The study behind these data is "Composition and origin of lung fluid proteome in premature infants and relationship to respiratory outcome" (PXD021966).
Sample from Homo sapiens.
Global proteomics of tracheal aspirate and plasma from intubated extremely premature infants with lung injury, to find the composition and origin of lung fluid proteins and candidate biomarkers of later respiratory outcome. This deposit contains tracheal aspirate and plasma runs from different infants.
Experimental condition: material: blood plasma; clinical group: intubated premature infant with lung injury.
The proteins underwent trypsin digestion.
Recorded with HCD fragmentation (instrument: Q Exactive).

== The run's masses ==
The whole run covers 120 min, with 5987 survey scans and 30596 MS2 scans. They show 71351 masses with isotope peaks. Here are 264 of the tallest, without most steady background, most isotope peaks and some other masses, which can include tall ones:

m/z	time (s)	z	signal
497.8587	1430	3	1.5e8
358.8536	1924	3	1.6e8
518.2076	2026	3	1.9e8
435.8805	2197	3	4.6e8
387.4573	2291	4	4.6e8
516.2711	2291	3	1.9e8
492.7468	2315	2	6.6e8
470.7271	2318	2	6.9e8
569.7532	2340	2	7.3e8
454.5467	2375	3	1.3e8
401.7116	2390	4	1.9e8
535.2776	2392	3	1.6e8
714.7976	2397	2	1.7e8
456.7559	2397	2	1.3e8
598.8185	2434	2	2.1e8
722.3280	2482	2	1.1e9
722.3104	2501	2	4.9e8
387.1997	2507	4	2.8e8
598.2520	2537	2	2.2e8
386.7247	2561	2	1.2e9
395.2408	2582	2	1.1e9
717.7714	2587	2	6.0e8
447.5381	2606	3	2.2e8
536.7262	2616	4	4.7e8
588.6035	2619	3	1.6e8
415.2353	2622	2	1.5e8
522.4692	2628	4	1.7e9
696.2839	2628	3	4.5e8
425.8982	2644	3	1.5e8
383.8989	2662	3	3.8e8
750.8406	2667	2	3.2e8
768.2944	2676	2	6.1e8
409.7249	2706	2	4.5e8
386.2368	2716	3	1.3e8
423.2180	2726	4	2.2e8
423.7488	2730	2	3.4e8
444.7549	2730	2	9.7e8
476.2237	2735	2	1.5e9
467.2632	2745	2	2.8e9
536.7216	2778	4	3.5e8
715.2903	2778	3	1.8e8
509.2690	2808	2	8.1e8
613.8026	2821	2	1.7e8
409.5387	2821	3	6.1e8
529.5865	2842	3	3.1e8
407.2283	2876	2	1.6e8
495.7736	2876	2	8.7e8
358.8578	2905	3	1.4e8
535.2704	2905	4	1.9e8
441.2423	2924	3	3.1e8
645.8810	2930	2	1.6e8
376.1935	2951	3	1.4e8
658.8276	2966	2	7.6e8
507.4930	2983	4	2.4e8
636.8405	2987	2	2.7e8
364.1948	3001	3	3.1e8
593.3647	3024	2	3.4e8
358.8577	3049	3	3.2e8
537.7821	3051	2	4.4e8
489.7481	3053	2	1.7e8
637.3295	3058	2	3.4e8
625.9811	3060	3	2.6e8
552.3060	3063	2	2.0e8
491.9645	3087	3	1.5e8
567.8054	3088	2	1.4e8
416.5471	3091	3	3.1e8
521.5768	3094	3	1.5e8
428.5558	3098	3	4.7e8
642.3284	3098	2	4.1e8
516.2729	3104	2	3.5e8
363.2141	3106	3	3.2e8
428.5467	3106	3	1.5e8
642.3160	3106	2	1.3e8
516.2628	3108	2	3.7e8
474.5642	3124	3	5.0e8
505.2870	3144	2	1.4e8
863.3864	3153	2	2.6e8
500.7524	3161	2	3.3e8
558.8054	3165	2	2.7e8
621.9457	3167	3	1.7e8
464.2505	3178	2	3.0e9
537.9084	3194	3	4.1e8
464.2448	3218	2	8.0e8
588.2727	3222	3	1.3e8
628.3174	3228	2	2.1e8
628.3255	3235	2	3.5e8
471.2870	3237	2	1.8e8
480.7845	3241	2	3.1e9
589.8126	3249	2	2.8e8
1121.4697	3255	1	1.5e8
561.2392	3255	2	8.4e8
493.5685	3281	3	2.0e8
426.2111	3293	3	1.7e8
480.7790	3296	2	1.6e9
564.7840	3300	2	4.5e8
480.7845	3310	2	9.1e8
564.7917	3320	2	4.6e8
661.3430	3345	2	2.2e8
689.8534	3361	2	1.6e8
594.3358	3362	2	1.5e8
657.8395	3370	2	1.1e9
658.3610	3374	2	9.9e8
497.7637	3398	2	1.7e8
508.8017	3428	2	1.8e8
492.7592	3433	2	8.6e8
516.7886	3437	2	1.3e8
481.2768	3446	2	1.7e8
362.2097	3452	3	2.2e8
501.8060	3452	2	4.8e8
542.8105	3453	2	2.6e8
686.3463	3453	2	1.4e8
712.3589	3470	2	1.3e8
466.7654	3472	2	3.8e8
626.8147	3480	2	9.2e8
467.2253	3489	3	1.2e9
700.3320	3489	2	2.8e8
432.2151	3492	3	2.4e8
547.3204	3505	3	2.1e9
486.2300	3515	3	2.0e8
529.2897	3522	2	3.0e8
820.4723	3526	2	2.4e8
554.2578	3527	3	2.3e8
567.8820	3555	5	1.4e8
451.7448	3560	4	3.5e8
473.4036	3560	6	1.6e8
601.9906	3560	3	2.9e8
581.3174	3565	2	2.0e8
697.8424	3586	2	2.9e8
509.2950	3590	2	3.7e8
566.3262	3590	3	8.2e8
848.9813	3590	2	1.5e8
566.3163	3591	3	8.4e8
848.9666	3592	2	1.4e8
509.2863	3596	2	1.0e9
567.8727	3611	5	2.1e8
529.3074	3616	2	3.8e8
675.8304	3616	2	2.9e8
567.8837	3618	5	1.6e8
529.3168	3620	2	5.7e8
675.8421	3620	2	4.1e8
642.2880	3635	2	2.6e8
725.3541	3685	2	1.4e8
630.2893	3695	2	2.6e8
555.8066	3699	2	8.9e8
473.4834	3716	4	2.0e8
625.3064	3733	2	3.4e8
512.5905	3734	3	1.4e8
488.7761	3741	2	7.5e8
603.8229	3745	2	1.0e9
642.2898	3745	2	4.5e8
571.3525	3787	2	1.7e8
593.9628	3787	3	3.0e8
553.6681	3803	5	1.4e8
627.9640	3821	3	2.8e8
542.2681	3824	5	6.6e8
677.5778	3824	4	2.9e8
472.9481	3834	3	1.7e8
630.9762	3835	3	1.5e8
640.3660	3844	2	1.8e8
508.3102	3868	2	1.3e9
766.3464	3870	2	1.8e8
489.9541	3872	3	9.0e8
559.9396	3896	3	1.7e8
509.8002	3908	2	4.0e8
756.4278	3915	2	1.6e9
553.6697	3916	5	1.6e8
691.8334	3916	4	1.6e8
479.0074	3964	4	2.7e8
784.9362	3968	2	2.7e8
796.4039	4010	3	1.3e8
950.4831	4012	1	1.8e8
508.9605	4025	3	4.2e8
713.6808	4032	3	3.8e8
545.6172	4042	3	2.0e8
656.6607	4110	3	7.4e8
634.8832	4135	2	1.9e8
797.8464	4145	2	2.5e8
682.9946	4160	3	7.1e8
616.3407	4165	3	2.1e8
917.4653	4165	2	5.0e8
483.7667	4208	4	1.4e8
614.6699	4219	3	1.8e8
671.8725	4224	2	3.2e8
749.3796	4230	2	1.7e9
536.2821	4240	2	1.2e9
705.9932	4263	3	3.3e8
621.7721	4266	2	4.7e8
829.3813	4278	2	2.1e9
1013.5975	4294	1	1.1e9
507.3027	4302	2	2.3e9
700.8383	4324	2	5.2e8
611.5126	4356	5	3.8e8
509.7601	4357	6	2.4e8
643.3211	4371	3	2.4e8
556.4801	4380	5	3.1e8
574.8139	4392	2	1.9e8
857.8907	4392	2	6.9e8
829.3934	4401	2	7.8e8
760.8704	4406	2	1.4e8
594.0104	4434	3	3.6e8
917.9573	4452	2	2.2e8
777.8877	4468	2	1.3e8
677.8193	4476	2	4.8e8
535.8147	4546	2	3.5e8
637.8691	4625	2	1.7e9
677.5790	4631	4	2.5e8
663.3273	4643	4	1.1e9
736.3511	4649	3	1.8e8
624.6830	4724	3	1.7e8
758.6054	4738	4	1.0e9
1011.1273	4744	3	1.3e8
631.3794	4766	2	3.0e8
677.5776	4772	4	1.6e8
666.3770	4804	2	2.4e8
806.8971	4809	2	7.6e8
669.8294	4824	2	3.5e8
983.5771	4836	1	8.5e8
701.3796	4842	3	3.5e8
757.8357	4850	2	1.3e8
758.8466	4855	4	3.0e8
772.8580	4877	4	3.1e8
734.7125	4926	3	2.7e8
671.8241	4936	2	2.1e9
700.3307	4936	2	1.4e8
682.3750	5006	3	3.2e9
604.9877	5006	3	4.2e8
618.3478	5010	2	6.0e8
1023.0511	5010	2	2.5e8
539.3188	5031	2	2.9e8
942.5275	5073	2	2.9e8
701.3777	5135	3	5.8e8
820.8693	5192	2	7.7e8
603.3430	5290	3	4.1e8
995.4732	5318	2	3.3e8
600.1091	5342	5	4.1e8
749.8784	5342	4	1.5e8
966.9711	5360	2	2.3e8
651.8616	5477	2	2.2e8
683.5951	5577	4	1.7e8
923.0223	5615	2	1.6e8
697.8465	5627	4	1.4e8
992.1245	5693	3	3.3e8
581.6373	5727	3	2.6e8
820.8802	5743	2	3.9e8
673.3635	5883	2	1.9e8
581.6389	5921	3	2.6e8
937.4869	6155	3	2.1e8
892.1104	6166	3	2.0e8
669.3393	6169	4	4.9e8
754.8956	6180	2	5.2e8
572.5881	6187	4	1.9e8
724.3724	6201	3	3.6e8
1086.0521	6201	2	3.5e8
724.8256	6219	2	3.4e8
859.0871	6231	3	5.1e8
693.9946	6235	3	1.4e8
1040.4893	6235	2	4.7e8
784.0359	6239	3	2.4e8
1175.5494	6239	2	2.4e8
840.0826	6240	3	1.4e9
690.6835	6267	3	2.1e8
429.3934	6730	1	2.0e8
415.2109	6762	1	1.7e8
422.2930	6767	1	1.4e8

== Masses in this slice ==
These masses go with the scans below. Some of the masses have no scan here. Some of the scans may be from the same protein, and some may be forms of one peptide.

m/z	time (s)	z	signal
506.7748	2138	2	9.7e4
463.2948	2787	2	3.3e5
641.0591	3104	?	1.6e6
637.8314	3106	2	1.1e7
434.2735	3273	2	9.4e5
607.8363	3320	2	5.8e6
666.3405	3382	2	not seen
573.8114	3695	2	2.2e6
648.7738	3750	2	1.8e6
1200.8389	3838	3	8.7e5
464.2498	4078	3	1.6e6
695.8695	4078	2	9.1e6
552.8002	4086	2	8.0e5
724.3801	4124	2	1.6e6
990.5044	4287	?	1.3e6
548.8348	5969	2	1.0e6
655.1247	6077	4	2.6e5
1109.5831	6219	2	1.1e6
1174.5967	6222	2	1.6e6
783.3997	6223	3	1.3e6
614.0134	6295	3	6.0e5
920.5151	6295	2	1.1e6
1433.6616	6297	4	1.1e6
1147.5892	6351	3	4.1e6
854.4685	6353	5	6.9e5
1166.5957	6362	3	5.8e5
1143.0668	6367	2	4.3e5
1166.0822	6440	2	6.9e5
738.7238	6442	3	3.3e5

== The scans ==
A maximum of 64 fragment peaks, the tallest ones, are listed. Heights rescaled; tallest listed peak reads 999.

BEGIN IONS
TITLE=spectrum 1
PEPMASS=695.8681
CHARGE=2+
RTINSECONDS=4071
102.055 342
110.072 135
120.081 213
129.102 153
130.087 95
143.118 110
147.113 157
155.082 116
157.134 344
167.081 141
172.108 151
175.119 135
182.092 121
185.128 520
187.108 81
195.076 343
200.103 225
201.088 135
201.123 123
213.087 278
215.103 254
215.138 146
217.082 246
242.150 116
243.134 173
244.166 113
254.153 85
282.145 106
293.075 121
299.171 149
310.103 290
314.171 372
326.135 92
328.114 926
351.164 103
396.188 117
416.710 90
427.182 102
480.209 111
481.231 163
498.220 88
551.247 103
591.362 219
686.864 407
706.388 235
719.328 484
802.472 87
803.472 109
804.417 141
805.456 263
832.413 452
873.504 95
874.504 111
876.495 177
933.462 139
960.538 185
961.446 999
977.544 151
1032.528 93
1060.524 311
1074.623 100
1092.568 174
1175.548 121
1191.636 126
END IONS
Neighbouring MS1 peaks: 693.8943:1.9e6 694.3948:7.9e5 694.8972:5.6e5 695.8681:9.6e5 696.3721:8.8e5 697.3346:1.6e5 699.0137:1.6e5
Top hit: QAVDTAVDGVFIR
Assignment confidence: very high, 99%
Source protein: Inter-alpha-trypsin inhibitor heavy chain H1 (ITIH1, P19827)
Marked peaks: 120.08 (Imm-F), 172.11 (a2+), 175.12 (y1+), 182.09 (b2-H2O+), 200.10 (b2+), 282.15 (b3-NH3+), 299.17 (b3+), 396.19 (b4-H2O+), 498.22 (b5-NH3+), 591.36 (y5+), 686.86 (parent-H2O++), 706.39 (y6+), 805.46 (y7+), 876.50 (y8+), 977.54 (y9+), 1092.57 (y10+), 1191.64 (y11+)

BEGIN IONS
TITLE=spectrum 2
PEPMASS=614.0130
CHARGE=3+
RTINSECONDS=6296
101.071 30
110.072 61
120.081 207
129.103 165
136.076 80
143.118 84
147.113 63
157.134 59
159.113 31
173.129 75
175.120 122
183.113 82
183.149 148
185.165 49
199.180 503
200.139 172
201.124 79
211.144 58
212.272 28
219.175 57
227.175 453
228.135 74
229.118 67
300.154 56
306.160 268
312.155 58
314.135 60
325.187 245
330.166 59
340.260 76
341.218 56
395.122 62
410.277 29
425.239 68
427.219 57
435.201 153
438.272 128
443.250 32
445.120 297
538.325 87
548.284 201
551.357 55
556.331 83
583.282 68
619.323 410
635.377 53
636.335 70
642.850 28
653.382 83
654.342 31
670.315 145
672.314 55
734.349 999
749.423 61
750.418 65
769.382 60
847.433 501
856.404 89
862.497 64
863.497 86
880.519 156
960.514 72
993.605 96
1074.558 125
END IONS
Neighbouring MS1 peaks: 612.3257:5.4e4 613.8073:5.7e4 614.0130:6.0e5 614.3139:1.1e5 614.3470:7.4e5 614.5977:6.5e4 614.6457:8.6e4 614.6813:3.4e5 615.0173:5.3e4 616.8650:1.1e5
Top hit: LLLSEPINIIDALEMR
Assignment confidence: very high, 99%
Source protein: Apolipoprotein B-100 (APOB, P04114)
Marked peaks: 173.13 (LS-CO internal), 175.12 (y1+), 183.11 (LS-H2O internal), 183.15 (PI-CO internal), 199.18 (a2+), 200.14 (IN-CO internal), 201.12 (LS internal), 211.14 (PI internal), 227.18 (b2+), 228.14 (IN internal), 229.12 (ID internal), 300.15 (IDA internal), 306.16 (y2+), 312.16 (LSE-H2O internal), 314.14 (SEP internal), 325.19 (PIN internal), 330.17 (LSE internal), 340.26 (b3+), 341.22 (INI internal), 427.22 (LSEP internal), 435.20 (y3+), 438.27 (PINI internal), 443.25 (LLSE internal), 538.33 (b5-H2O+), 548.28 (y4+), 551.36 (PINII internal), 556.33 (b5+), 619.32 (y5+), 635.38 (b6-H2O+), 642.85 (y11++), 653.38 (b6+), 734.35 (y6+), 847.43 (y7+), 862.50 (b8-H2O+), 863.50 (b8-NH3+), 880.52 (b8+), 960.51 (y8+), 993.61 (b9+), 1074.56 (y9+)

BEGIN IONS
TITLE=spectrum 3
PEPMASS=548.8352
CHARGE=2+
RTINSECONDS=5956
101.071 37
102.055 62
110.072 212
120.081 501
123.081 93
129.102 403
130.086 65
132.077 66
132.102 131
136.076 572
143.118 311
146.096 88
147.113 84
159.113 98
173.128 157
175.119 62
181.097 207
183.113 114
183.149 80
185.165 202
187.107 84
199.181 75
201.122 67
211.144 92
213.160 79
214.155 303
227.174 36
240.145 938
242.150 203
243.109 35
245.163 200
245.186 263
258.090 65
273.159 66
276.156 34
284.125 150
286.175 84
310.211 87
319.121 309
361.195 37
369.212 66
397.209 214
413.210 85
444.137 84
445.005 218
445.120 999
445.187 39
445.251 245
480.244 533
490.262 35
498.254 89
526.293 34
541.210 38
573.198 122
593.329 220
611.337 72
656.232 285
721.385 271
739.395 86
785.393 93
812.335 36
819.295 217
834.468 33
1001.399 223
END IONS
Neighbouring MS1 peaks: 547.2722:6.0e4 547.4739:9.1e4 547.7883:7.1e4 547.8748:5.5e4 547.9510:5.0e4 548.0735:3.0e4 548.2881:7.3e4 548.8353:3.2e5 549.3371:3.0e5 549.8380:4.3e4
Top hit: (cam)-LAPGELTIIL
Assignment confidence: very low, 30%
Source protein: Apolipoprotein B-100 (APOB, P04114), if the peptide is right
Marked peaks: 102.06 (Imm-E), 132.10 (y1+), 143.12 (a1+), 214.16 (a2+), 227.17 (y2-H2O+), 242.15 (b2+), 245.19 (y2+), 721.39 (b7-H2O+), 739.40 (b7+), 834.47 (b8-H2O+)

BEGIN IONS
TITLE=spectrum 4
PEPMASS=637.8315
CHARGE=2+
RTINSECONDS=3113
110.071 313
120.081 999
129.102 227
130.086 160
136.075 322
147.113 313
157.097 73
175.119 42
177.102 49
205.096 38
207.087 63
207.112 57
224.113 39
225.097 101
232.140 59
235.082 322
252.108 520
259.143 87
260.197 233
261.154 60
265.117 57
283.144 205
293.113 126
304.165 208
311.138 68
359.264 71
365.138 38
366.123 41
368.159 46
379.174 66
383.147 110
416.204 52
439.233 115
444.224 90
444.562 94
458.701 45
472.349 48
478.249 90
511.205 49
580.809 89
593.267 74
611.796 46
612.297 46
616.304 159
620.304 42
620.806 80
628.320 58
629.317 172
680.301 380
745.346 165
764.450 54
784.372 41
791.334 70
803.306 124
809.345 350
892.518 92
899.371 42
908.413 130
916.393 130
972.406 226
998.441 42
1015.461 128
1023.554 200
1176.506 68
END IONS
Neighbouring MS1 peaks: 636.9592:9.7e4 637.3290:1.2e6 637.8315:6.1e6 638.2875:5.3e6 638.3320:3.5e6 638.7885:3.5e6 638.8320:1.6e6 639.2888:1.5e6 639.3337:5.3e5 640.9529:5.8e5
Top hit: NHMQYEIVIK
Assignment confidence: very high, 99%
Source protein: Inter-alpha-trypsin inhibitor heavy chain H1 (ITIH1, P19827)
Marked peaks: 110.07 (Imm-H), 129.10 (y1-H2O+), 130.09 (y1-NH3+), 136.08 (Imm-Y), 147.11 (y1+), 224.11 (a2+), 235.08 (b2-NH3+), 252.11 (b2+), 260.20 (y2+), 265.12 (YE-CO internal), 293.11 (YE internal), 359.26 (y3+), 365.14 (b3-H2O+), 366.12 (b3-NH3+), 383.15 (b3+), 458.70 (b7++), 472.35 (y4+), 511.21 (b4+), 580.81 (y9++), 629.32 (parent-NH3++), 764.45 (y6+), 803.31 (b6+), 892.52 (y7+), 899.37 (b7-NH3+), 916.39 (b7+), 998.44 (b8-NH3+), 1015.46 (b8+), 1023.55 (y8+)

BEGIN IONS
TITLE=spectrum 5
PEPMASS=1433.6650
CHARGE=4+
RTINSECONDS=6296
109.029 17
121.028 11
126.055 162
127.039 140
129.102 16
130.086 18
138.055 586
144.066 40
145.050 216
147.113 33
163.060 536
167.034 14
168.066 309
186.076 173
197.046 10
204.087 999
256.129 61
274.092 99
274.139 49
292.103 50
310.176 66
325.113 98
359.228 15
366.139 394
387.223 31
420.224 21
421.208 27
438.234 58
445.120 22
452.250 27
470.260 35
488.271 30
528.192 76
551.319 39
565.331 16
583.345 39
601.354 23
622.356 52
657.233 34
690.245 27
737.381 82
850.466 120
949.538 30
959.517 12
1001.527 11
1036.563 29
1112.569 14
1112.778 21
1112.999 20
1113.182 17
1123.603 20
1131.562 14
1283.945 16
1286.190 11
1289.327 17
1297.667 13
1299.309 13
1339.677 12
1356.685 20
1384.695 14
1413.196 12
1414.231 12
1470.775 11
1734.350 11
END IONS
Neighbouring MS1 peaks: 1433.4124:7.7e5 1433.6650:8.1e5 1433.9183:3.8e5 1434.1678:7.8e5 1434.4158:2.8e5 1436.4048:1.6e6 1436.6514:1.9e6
Top hit: none found

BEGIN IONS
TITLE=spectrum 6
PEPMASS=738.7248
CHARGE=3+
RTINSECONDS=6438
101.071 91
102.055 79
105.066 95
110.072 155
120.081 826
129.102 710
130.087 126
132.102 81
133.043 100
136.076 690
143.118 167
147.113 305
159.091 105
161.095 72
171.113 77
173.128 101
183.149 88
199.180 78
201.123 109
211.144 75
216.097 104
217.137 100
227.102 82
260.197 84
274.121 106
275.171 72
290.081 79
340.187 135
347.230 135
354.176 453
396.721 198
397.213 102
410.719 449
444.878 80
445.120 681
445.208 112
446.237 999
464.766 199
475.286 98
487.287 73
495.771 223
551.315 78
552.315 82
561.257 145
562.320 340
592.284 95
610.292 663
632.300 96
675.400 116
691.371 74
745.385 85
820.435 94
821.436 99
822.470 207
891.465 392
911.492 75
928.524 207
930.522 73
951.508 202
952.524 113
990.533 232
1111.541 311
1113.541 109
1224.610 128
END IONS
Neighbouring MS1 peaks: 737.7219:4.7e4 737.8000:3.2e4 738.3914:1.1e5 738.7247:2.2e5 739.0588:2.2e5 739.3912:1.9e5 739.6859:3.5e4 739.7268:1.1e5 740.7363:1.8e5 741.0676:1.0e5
Top hit: (cam)-HSITNPLAVLC(cam)EFISQSIK
Assignment confidence: very low, 35%
Close rivals: H(cam)SITNPLAVLC(cam)EFISQSIK (very low, 30%)
The doubt is over which residue is modified.
Source protein: Apolipoprotein B-100 (APOB, P04114), if the peptide is right
Marked peaks (top candidate): 101.07 (Imm-Q), 102.06 (Imm-E), 110.07 (Imm-H), 120.08 (Imm-F), 129.10 (y1-H2O+), 130.09 (y1-NH3+), 133.04 (Imm-C(cam)), 143.12 (AV-CO internal), 147.11 (y1+), 171.11 (AV internal), 173.13 (SI-CO internal), 183.15 (PL-CO internal), 201.12 (SI internal), 211.14 (PL internal), 216.10 (TN internal), 260.20 (y2+), 274.12 (LC(cam) internal), 290.08 (C(cam)E internal), 347.23 (y3+), 354.18 (b6++), 410.72 (b7++), 446.24 (b8++), 475.29 (y4+), 495.77 (b9++), 552.32 (b10++), 562.32 (y5+), 592.28 (b5-H2O+), 610.29 (b5+), 675.40 (y6+), 820.44 (b7+), 821.44 (b7+ 13C), 822.47 (y7+), 891.47 (b8+), 951.51 (y8+), 990.53 (b9+), 1111.54 (y9+)

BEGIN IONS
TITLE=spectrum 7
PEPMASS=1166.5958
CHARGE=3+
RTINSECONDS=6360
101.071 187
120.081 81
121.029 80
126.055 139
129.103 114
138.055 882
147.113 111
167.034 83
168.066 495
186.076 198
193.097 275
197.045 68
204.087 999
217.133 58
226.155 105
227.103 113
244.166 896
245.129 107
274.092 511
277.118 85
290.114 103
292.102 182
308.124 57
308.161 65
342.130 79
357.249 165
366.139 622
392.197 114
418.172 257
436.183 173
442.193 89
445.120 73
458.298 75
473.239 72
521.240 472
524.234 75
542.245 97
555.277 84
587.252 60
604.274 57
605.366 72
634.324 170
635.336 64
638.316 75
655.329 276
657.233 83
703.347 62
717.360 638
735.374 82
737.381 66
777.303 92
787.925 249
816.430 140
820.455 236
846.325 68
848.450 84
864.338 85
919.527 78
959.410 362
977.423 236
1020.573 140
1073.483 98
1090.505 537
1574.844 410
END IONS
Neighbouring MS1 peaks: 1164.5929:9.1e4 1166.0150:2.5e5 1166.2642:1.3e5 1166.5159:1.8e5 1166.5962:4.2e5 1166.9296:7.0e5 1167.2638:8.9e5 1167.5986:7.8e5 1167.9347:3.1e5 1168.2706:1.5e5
Top hit: (cam)-YSQPEDSLIPFFEITVPESQLTVSQFTLPK
Assignment confidence: moderate, 70%
Source protein: Apolipoprotein B-100 (APOB, P04114), if the peptide is right
Marked peaks: 101.07 (Imm-Q), 120.08 (Imm-F), 129.10 (y1-H2O+), 147.11 (y1+), 193.10 (a1+), 226.16 (y2-H2O+), 244.17 (y2+), 290.11 (b2-H2O+), 308.12 (b2+), 342.13 (PED internal), 357.25 (y3+), 392.20 (PFF internal), 418.17 (b3-H2O+), 436.18 (b3+), 442.19 (SQPE internal), 458.30 (y4+), 521.24 (PFFE internal), 542.25 (PEDSL internal), 555.28 (PESQL internal), 605.37 (y5+), 634.32 (PFFEI internal), 655.33 (PEDSLI internal), 735.37 (PFFEIT internal), 777.30 (b6+), 787.93 (y14++), 820.46 (y7+), 846.33 (b7-H2O+), 864.34 (b7+), 919.53 (y8+), 959.41 (b8-H2O+), 977.42 (b8+), 1020.57 (y9+), 1073.48 (b9-NH3+), 1090.51 (b9+), 1574.84 (y14+)

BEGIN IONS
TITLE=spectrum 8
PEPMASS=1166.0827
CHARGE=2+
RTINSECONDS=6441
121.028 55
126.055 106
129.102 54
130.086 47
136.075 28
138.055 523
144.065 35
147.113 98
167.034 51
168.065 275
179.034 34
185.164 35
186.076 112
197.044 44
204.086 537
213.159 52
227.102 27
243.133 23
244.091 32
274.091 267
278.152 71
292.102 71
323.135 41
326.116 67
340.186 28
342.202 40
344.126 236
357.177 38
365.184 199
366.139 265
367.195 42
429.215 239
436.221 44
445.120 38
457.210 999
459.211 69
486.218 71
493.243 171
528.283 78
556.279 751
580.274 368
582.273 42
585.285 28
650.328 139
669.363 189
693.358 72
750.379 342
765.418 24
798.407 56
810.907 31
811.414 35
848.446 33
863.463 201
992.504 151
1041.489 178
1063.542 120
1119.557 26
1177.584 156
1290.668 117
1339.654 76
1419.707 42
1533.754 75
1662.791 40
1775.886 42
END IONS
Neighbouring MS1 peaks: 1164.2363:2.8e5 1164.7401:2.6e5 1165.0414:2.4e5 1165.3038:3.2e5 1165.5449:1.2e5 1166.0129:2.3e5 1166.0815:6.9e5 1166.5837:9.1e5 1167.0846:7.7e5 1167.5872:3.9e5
Top hit: C(pyrocam)SLLVLENELNAELGLSGASMK
Assignment confidence: moderate, 70%
Source protein: Apolipoprotein B-100 (APOB, P04114), if the peptide is right
Marked peaks: 129.10 (y1-H2O+), 130.09 (y1-NH3+), 147.11 (y1+), 185.16 (LV-CO internal), 213.16 (LV internal), 243.13 (LE internal), 244.09 (EN internal), 278.15 (y2+), 326.12 (b3-H2O+), 342.20 (VLE internal), 344.13 (b3+), 357.18 (LEN internal), 365.18 (y3+), 429.22 (a4+), 436.22 (y4+), 457.21 (b4+), 486.22 (LENE internal), 493.24 (y5+), 528.28 (a5+), 556.28 (b5+), 580.27 (y6+), 669.36 (b6+), 693.36 (y7+), 750.38 (y8+), 798.41 (b7+), 863.46 (y9+), 992.50 (y10+), 1041.49 (b9+), 1063.54 (y11+), 1177.58 (y12+), 1290.67 (y13+), 1339.65 (b12+), 1419.71 (y14+), 1533.75 (y15+), 1662.79 (y16+), 1775.89 (y17+)

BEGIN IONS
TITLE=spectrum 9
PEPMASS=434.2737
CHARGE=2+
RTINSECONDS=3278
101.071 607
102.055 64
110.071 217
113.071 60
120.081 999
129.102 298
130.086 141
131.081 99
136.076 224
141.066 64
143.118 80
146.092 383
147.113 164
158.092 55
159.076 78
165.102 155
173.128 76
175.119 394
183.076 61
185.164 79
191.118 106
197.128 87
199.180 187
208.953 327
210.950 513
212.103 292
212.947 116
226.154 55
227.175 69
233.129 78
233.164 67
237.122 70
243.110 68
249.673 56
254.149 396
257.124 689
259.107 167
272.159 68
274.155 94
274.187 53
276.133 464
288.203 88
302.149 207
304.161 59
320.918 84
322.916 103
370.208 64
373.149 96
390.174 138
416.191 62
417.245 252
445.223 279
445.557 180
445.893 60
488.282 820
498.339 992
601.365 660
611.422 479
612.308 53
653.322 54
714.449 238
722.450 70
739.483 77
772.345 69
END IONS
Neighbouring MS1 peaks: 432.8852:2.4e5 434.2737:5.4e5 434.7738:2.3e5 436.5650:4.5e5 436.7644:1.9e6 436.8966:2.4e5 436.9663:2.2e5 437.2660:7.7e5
Top hit: (cam)-AQIPILR
Assignment confidence: high, 85%
Source protein: Apolipoprotein B-100 (APOB, P04114)
Marked peaks: 101.07 (a1+), 158.09 (y1-NH3+), 175.12 (y1+), 249.67 (y4++), 257.12 (b2+), 288.20 (y2+), 370.21 (b3+), 498.34 (y4+), 611.42 (y5+), 722.45 (y6-NH3+), 739.48 (y6+)

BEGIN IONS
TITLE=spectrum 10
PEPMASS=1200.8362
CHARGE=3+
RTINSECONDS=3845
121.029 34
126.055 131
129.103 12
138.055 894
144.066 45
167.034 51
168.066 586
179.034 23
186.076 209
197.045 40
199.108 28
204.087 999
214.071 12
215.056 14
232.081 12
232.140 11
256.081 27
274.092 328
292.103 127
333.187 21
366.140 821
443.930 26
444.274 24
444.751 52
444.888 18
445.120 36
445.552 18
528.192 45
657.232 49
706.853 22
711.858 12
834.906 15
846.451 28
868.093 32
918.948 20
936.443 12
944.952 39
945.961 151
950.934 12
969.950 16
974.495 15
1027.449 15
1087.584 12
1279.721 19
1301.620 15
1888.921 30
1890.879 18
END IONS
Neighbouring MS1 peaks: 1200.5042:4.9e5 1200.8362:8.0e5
Top hit: no confident match

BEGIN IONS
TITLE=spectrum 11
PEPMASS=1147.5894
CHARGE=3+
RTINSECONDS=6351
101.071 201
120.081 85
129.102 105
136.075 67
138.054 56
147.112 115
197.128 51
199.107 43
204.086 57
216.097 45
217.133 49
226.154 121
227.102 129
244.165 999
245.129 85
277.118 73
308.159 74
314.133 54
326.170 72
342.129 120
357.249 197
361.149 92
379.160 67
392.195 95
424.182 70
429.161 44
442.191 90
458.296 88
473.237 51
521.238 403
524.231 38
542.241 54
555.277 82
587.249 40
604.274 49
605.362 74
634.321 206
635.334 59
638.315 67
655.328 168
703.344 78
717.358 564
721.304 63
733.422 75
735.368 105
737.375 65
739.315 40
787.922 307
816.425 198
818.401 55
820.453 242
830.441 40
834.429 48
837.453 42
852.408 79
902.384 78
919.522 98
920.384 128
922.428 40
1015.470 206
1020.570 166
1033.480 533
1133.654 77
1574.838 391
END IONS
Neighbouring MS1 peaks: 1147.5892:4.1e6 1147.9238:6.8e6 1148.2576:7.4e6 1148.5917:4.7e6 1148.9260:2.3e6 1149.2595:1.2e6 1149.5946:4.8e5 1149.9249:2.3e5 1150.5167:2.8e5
Top hit: YSQPEDSLIPFFEITVPESQLTVSQFTLPK
Assignment confidence: very high, 99%
Source protein: Apolipoprotein B-100 (APOB, P04114)
Marked peaks: 101.07 (Imm-Q), 120.08 (Imm-F), 129.10 (y1-H2O+), 136.08 (Imm-Y), 147.11 (y1+), 197.13 (VP internal), 199.11 (PE-CO internal), 216.10 (SQ internal), 217.13 (PF-CO internal), 226.15 (y2-H2O+), 227.10 (PE internal), 244.17 (y2+), 245.13 (PF internal), 277.12 (FE internal), 308.16 (VPE-H2O internal), 314.13 (PES internal), 326.17 (VPE internal), 342.13 (PED internal), 357.25 (y3+), 361.15 (b3-H2O+), 379.16 (b3+), 392.20 (PFF internal), 424.18 (FFE internal), 429.16 (PEDS internal), 442.19 (SQPE internal), 458.30 (y4+), 521.24 (PFFE internal), 542.24 (PEDSL internal), 555.28 (PESQL internal), 587.25 (b5-H2O+), 605.36 (y5+), 634.32 (PFFEI internal), 655.33 (PEDSLI internal), 733.42 (y6+), 735.37 (PFFEIT internal), 787.92 (y14++), 820.45 (y7+), 837.45 (y15++), 902.38 (b8-H2O+), 919.52 (y8+), 1015.47 (b9-H2O+), 1020.57 (y9+), 1033.48 (b9+), 1133.65 (y10+), 1574.84 (y14+)

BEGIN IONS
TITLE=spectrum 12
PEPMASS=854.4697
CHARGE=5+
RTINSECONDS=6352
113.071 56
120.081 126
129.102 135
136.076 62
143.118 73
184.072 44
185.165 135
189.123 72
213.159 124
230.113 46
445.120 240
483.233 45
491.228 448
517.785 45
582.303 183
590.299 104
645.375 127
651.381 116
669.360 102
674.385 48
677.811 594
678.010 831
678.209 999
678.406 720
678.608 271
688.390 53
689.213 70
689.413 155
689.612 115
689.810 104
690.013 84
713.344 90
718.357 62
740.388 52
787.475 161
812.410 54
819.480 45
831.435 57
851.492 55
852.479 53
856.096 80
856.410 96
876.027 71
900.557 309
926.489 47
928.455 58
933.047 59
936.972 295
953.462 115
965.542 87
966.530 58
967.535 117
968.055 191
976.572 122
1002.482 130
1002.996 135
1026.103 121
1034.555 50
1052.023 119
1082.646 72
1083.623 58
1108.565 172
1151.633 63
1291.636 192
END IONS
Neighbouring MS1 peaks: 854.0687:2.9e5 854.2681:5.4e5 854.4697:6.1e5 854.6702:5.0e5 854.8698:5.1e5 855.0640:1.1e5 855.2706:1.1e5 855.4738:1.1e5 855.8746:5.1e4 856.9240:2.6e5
Top hit: VLADKFIIPGLKLNDLNSVLVMPTFHVPFTDLQVPSC(cam)K with an M+2 precursor
Assignment confidence: high, 90%
Source protein: Apolipoprotein B-100 (APOB, P04114)
Marked peaks: 120.08 (Imm-F), 129.10 (y1-H2O+), 185.17 (a2+), 213.16 (b2+), 483.23 (PTFH internal), 491.23 (y4+), 582.30 (PTFHV internal), 590.30 (y5+), 651.38 (b18+++), 674.39 (b6+), 718.36 (y6+), 787.48 (b7+), 819.48 (b15++), 831.44 (y7+), 876.03 (b16++), 900.56 (b8+), 928.46 (y8-H2O+), 933.05 (b17++), 936.97 (y16++), 953.46 (y25+++), 968.06 (b18-NH3++), 976.57 (b18++), 1002.48 (y17++), 1026.10 (b19++), 1052.02 (y18++), 1082.65 (b20++), 1108.57 (y19++), 1291.64 (y11+)

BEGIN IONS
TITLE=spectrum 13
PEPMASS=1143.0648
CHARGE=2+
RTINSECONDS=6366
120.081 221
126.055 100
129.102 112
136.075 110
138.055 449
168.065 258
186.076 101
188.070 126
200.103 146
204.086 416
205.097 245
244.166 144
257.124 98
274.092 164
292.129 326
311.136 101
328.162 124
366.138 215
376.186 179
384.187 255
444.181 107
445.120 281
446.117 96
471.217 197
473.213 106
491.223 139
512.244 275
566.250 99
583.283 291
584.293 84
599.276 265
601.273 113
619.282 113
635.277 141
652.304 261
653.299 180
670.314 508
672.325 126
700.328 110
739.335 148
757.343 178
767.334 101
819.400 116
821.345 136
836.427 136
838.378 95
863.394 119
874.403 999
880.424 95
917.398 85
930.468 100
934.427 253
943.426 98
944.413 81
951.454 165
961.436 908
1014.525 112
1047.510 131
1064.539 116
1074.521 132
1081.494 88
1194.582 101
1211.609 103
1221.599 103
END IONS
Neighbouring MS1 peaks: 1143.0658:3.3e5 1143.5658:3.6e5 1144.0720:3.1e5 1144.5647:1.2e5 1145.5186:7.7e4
Top hit: IDFLNNYALFLSPSAQQASW
Assignment confidence: very high, 99%
Source protein: Apolipoprotein B-100 (APOB, P04114)
Marked peaks: 120.08 (Imm-F), 136.08 (Imm-Y), 200.10 (AQ internal), 205.10 (y1+), 257.12 (QQ internal), 292.13 (y2+), 328.16 (AQQ internal), 376.19 (b3+), 384.19 (PSAQ internal), 473.21 (y4-H2O+), 491.22 (y4+), 512.24 (PSAQQ internal), 583.28 (PSAQQA internal), 601.27 (y5-H2O+), 619.28 (y5+), 700.33 (b6-NH3+), 863.39 (b7-NH3+), 874.40 (y8+), 880.42 (b7+), 934.43 (b8-NH3+), 943.43 (y9-H2O+), 944.41 (y9-NH3+), 951.45 (b8+), 961.44 (y9+), 1047.51 (b9-NH3+), 1064.54 (b9+), 1074.52 (y10+), 1194.58 (b10-NH3+), 1211.61 (b10+), 1221.60 (y11+)

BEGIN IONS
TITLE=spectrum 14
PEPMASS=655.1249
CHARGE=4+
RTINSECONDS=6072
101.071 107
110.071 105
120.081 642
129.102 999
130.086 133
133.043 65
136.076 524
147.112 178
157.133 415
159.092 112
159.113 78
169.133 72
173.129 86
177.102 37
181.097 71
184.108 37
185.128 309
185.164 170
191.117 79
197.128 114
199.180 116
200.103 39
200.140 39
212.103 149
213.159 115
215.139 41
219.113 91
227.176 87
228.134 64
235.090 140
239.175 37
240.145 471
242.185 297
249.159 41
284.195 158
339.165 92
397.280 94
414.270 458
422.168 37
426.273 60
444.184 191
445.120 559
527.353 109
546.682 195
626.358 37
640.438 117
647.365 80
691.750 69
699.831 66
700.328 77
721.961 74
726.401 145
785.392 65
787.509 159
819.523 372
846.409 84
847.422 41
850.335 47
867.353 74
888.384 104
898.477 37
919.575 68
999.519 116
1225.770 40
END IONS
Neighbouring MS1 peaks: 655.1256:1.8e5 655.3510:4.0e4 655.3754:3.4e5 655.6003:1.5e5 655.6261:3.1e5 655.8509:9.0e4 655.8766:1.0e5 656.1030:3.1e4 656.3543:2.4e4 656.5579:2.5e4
Top hit: NPNGYSFSIPVKVLADKFIIPGLK
Assignment confidence: high, 90%
Source protein: Apolipoprotein B-100 (APOB, P04114)
Marked peaks: 120.08 (Imm-F), 129.10 (y1-H2O+), 130.09 (y1-NH3+), 136.08 (Imm-Y), 147.11 (y1+), 159.11 (y3++), 184.11 (a2+), 212.10 (b2+), 242.19 (y2-H2O+), 284.20 (VLA internal), 414.27 (y4+), 422.17 (NGYS internal), 527.35 (y5+), 546.68 (y15+++), 640.44 (y6+), 787.51 (y7+), 819.52 (y15++), 850.34 (b8-NH3+), 919.58 (y17++)

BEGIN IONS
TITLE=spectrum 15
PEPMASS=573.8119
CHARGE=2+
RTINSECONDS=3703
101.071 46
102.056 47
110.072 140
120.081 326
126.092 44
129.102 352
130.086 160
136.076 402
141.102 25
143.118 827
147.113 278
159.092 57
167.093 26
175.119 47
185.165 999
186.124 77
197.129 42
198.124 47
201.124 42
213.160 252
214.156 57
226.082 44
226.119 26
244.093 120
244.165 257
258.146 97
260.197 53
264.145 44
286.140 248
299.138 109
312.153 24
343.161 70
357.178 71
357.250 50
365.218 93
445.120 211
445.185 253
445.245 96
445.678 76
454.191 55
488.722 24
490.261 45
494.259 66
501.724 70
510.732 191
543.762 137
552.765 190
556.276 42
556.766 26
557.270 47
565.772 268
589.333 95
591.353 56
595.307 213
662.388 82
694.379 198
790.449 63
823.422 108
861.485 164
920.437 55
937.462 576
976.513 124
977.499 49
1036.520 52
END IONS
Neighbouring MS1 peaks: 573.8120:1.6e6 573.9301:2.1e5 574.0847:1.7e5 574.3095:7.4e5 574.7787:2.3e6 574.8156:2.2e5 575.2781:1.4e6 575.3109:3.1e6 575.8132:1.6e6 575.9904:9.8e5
Top hit: (cam)-LDAQASFLPK
Assignment confidence: high, 85%
Source protein: Inter-alpha-trypsin inhibitor heavy chain H1 (ITIH1, P19827)
Marked peaks: 101.07 (Imm-Q), 120.08 (Imm-F), 129.10 (y1-H2O+), 130.09 (y1-NH3+), 143.12 (a1+), 147.11 (y1+), 244.17 (y2+), 258.15 (a2+), 286.14 (b2+), 357.18 (b3+), 357.25 (y3+), 445.25 (SFLP internal), 556.28 (b5+), 591.35 (y5+), 662.39 (y6+), 790.45 (y7+), 861.49 (y8+), 976.51 (y9+)

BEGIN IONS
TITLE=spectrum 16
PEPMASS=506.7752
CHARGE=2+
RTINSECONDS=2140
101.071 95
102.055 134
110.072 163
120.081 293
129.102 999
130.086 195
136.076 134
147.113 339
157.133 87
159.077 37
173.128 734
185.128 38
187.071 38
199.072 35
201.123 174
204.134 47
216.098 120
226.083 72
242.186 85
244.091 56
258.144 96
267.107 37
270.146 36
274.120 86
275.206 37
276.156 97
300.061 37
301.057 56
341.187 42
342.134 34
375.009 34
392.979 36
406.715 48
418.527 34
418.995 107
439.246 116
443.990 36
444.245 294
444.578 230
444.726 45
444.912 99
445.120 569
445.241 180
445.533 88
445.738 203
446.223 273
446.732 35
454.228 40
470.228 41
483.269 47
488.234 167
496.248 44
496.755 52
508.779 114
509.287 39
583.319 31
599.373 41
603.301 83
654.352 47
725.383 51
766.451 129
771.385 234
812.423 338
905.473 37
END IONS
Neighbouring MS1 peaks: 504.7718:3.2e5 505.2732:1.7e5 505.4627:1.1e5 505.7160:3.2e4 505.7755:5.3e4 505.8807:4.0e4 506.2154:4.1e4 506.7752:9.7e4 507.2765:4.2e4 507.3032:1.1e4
Top hit: SISAALEH(cam)K
Assignment confidence: moderate, 70%
Source protein: Apolipoprotein B-100 (APOB, P04114), if the peptide is right
Marked peaks: 102.06 (Imm-E), 110.07 (Imm-H), 129.10 (y1-H2O+), 130.09 (y1-NH3+), 147.11 (y1+), 173.13 (a2+), 201.12 (b2+), 270.15 (b3-H2O+), 341.19 (y2+), 406.72 (y7++), 470.23 (y3+), 583.32 (y4+), 654.35 (y5+), 725.38 (y6+), 812.42 (y7+)

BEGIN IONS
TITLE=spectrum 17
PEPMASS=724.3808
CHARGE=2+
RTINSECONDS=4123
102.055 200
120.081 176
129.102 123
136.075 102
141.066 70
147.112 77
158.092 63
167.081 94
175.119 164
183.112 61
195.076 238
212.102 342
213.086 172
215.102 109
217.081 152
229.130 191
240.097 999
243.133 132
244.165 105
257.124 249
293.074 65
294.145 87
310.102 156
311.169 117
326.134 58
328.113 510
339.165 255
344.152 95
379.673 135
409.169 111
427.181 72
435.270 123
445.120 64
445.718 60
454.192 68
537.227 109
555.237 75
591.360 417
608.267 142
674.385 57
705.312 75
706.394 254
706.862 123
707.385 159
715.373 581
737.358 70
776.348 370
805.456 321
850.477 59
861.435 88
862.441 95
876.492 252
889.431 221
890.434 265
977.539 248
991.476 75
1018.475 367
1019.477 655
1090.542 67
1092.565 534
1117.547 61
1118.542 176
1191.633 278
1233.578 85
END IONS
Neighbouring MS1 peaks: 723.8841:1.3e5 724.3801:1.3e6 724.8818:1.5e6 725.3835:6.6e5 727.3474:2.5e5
Top hit: no reliable match

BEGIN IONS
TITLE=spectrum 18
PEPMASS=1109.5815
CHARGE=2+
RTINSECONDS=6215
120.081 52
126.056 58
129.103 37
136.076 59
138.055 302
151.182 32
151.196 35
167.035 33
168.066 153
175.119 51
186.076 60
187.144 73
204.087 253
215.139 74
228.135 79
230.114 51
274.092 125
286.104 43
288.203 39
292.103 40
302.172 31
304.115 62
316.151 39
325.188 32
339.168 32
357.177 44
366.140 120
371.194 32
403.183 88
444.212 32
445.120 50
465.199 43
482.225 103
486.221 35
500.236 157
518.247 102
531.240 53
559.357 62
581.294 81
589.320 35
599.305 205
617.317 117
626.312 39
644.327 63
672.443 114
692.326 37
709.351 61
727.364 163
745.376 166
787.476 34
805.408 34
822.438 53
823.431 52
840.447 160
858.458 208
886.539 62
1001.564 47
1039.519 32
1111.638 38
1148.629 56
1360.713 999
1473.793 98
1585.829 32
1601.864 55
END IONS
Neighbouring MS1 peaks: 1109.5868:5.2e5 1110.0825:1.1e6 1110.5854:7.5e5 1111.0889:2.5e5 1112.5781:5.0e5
Top hit: TLSSEVQIPDFDVDLGTILR
Assignment confidence: very high, 99%
Source protein: Apolipoprotein B-100 (APOB, P04114)
Marked peaks: 120.08 (Imm-F), 175.12 (y1+), 187.14 (a2+), 215.14 (b2+), 228.14 (VQ internal), 286.10 (SSE-H2O internal), 288.20 (y2+), 302.17 (b3+), 304.12 (SSE internal), 316.15 (SEV internal), 339.17 (EVQ-H2O internal), 357.18 (EVQ internal), 371.19 (b4-H2O+), 403.18 (SSEV internal), 444.21 (SEVQ internal), 500.24 (b5-H2O+), 518.25 (b5+), 559.36 (y5+), 589.32 (a6+), 599.31 (b6-H2O+), 617.32 (b6+), 672.44 (y6+), 727.36 (b7-H2O+), 745.38 (b7+), 787.48 (y7+), 840.45 (b8-H2O+), 858.46 (b8+), 886.54 (y8+), 1001.56 (y9+), 1148.63 (y10+), 1360.71 (y12+), 1473.79 (y13+), 1601.86 (y14+)

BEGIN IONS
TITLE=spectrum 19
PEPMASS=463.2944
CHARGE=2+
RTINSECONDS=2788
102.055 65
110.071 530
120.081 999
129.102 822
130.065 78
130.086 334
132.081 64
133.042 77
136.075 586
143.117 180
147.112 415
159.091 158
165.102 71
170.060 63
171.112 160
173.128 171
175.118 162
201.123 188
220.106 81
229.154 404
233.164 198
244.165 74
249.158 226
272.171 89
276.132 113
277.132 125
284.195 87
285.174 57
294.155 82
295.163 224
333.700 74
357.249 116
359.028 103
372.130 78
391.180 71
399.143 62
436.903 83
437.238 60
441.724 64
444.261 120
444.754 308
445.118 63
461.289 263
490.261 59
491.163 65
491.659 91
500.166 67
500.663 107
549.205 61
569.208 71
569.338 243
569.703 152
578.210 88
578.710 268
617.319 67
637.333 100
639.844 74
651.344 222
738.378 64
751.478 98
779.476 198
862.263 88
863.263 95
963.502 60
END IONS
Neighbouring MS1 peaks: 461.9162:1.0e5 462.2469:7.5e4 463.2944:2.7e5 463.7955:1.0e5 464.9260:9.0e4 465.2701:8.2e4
Top hit: (cam)-LRLEPLK
Assignment confidence: low, 40%
Close rivals: LRLE(cam)PLK (very low, 15%)
The doubt is over which residue is modified.
Source protein: Apolipoprotein B-100 (APOB, P04114), if the peptide is right
Marked peaks (top candidate): 102.06 (Imm-E), 129.10 (y1-H2O+), 130.09 (y1-NH3+), 143.12 (a1+), 147.11 (y1+), 171.11 (b1+), 285.17 (b4++), 333.70 (b5++), 357.25 (y3+), 569.34 (b4+), 751.48 (a6+), 779.48 (b6+)

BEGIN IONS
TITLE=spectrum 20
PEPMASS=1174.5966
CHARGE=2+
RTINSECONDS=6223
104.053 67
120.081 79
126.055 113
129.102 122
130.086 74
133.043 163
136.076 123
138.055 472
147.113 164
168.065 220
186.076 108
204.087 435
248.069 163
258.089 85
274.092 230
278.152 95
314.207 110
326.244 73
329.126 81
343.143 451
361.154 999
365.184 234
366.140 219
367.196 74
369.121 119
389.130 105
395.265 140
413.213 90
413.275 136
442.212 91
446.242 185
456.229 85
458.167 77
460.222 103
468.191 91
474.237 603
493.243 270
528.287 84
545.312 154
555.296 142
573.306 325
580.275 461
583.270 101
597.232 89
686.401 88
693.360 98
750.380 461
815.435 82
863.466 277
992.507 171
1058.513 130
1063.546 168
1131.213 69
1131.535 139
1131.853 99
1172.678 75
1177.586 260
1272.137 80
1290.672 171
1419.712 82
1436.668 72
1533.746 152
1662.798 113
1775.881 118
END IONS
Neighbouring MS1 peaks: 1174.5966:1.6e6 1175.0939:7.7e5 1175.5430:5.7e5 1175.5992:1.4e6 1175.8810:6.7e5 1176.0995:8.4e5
Top hit: C(cam)SLLVLENELNAELGLSGASMK
Assignment confidence: very high, 99%
Source protein: Apolipoprotein B-100 (APOB, P04114)
Marked peaks: 104.05 (Imm-M), 129.10 (y1-H2O+), 130.09 (y1-NH3+), 133.04 (a1+), 147.11 (y1+), 248.07 (b2+), 278.15 (y2+), 314.21 (SLL internal), 326.24 (LLV internal), 343.14 (b3-H2O+), 361.15 (b3+), 365.18 (y3+), 413.28 (SLLV internal), 446.24 (a4+), 456.23 (b4-H2O+), 474.24 (b4+), 493.24 (y5+), 545.31 (a5+), 555.30 (b5-H2O+), 573.31 (b5+), 580.28 (y6+), 693.36 (y7+), 750.38 (y8+), 815.44 (b7+), 863.47 (y9+), 992.51 (y10+), 1058.51 (b9+), 1063.55 (y11+), 1177.59 (y12+), 1290.67 (y13+), 1419.71 (y14+), 1533.75 (y15+), 1662.80 (y16+), 1775.88 (y17+)

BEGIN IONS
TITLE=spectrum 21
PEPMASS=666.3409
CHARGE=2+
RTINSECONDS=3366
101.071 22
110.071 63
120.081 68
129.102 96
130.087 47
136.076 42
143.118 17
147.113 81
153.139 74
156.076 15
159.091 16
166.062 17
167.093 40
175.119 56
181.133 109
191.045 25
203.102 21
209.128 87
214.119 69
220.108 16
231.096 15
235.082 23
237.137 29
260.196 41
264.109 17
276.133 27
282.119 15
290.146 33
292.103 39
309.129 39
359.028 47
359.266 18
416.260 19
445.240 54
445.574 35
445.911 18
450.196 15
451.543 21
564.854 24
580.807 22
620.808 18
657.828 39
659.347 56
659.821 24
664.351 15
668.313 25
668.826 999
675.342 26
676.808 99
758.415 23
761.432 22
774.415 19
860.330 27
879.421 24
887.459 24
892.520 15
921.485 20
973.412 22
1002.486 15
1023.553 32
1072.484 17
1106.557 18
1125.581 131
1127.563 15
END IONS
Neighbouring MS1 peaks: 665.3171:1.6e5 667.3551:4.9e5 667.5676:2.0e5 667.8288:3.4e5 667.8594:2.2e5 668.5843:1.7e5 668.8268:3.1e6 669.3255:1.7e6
Against scan 4, this peptide measures about 57.02 Da heavier. Recurring here: scan 4's y1+, y2+, y3+, y7+, y8+ and y9++. Shifted by that mass: that scan's b2+ to 309.13, b6+ to 860.33, b7+ to 973.41, b8+ to 1072.48.
Top hit: (cam)-NHMQYEIVIK
Assignment confidence: moderate, 80%
Close rivals: NH(cam)MQYEIVIK (very low, 5%)
The doubt is over which residue is modified.
Source protein: Inter-alpha-trypsin inhibitor heavy chain H1 (ITIH1, P19827)
Marked peaks (top candidate): 101.07 (Imm-Q), 110.07 (Imm-H), 129.10 (y1-H2O+), 130.09 (y1-NH3+), 136.08 (Imm-Y), 147.11 (y1+), 260.20 (y2+), 292.10 (b2-NH3+), 309.13 (b2+), 359.27 (y3+), 580.81 (y9++), 657.83 (parent-NH3++), 860.33 (b6+), 892.52 (y7+), 973.41 (b7+), 1023.55 (y8+), 1072.48 (b8+)

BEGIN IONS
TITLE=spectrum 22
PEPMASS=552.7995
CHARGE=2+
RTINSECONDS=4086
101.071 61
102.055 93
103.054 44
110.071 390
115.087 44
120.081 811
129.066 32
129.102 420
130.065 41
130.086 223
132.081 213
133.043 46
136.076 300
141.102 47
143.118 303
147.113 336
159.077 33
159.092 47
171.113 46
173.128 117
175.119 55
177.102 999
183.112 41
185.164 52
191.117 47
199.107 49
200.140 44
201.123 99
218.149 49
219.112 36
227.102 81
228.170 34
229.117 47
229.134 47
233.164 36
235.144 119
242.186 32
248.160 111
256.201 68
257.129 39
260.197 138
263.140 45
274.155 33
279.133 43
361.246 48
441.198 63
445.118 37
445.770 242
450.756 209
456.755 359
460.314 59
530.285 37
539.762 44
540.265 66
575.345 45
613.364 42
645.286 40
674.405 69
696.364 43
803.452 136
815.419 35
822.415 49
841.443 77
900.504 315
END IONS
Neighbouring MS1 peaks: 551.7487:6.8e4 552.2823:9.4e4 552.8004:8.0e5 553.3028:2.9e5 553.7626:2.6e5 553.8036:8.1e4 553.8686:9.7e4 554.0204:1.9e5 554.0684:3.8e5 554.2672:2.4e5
Top hit: (cam)-FPEVDVLTK
Assignment confidence: high, 90%
Source protein: Apolipoprotein B-100 (APOB, P04114)
Marked peaks: 102.06 (Imm-E), 120.08 (Imm-F), 129.10 (y1-H2O+), 130.09 (y1-NH3+), 147.11 (y1+), 177.10 (a1+), 199.11 (PE-CO internal), 201.12 (EV-CO internal), 227.10 (PE internal), 229.12 (EV internal), 248.16 (y2+), 274.16 (a2+), 361.25 (y3+), 441.20 (PEVD internal), 450.76 (y8++), 460.31 (y4+), 540.27 (PEVDV internal), 575.35 (y5+), 645.29 (b5+), 674.41 (y6+), 803.45 (y7+), 900.50 (y8+)

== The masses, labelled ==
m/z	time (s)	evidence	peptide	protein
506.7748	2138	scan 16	SISAALEH(cam)K (uncertain)	APOB, if the peptide is right
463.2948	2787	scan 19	(cam)-LRLEPLK (only a guess)	APOB, if the peptide is right
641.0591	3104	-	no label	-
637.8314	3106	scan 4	NHMQYEIVIK	ITIH1
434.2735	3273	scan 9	(cam)-AQIPILR	APOB
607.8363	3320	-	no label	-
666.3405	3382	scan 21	(cam)-NHMQYEIVIK (site uncertain)	ITIH1
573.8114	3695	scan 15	(cam)-LDAQASFLPK	ITIH1
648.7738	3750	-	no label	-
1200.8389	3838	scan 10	no label	-
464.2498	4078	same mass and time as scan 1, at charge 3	QAVDTAVDGVFIR	ITIH1
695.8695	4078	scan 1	QAVDTAVDGVFIR	ITIH1
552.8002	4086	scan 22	(cam)-FPEVDVLTK	APOB
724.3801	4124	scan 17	no label	-
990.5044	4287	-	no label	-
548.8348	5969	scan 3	(cam)-LAPGELTIIL (only a guess)	APOB, if the peptide is right
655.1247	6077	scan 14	NPNGYSFSIPVKVLADKFIIPGLK	APOB
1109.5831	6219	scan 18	TLSSEVQIPDFDVDLGTILR	APOB
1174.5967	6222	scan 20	C(cam)SLLVLENELNAELGLSGASMK	APOB
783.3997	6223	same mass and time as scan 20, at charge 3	C(cam)SLLVLENELNAELGLSGASMK	APOB
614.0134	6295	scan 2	LLLSEPINIIDALEMR	APOB
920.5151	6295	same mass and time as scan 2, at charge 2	LLLSEPINIIDALEMR	APOB
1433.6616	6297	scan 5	no label	-
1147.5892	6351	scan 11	YSQPEDSLIPFFEITVPESQLTVSQFTLPK	APOB
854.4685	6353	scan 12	VLADKFIIPGLKLNDLNSVLVMPTFHVPFTDLQVPSC(cam)K with an M+2 precursor	APOB
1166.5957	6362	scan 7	(cam)-YSQPEDSLIPFFEITVPESQLTVSQFTLPK (uncertain)	APOB, if the peptide is right
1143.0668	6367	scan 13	IDFLNNYALFLSPSAQQASW	APOB
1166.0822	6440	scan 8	C(pyrocam)SLLVLENELNAELGLSGASMK (uncertain)	APOB, if the peptide is right
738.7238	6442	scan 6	(cam)-HSITNPLAVLC(cam)EFISQSIK (only a guess)	APOB, if the peptide is right

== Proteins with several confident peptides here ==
- Scans 1, 4, 15 and 21: 3 peptides of Inter-alpha-trypsin inhibitor heavy chain H1 (ITIH1, P19827). These scans cover residues 42-54, 171-180 and 205-214 of its 911 residues.
- Scans 2, 9, 11, 12, 13, 14, 18, 20 and 22: 9 peptides of Apolipoprotein B-100 (APOB, P04114). These scans cover residues 1059-1078, 1662-1683, 2028-2043, 3068-3087, 3431-3437, 3713-3762 and 3791-3829 of its 4563 residues. Scans 3, 6, 7, 8, 16 and 19 may belong here too.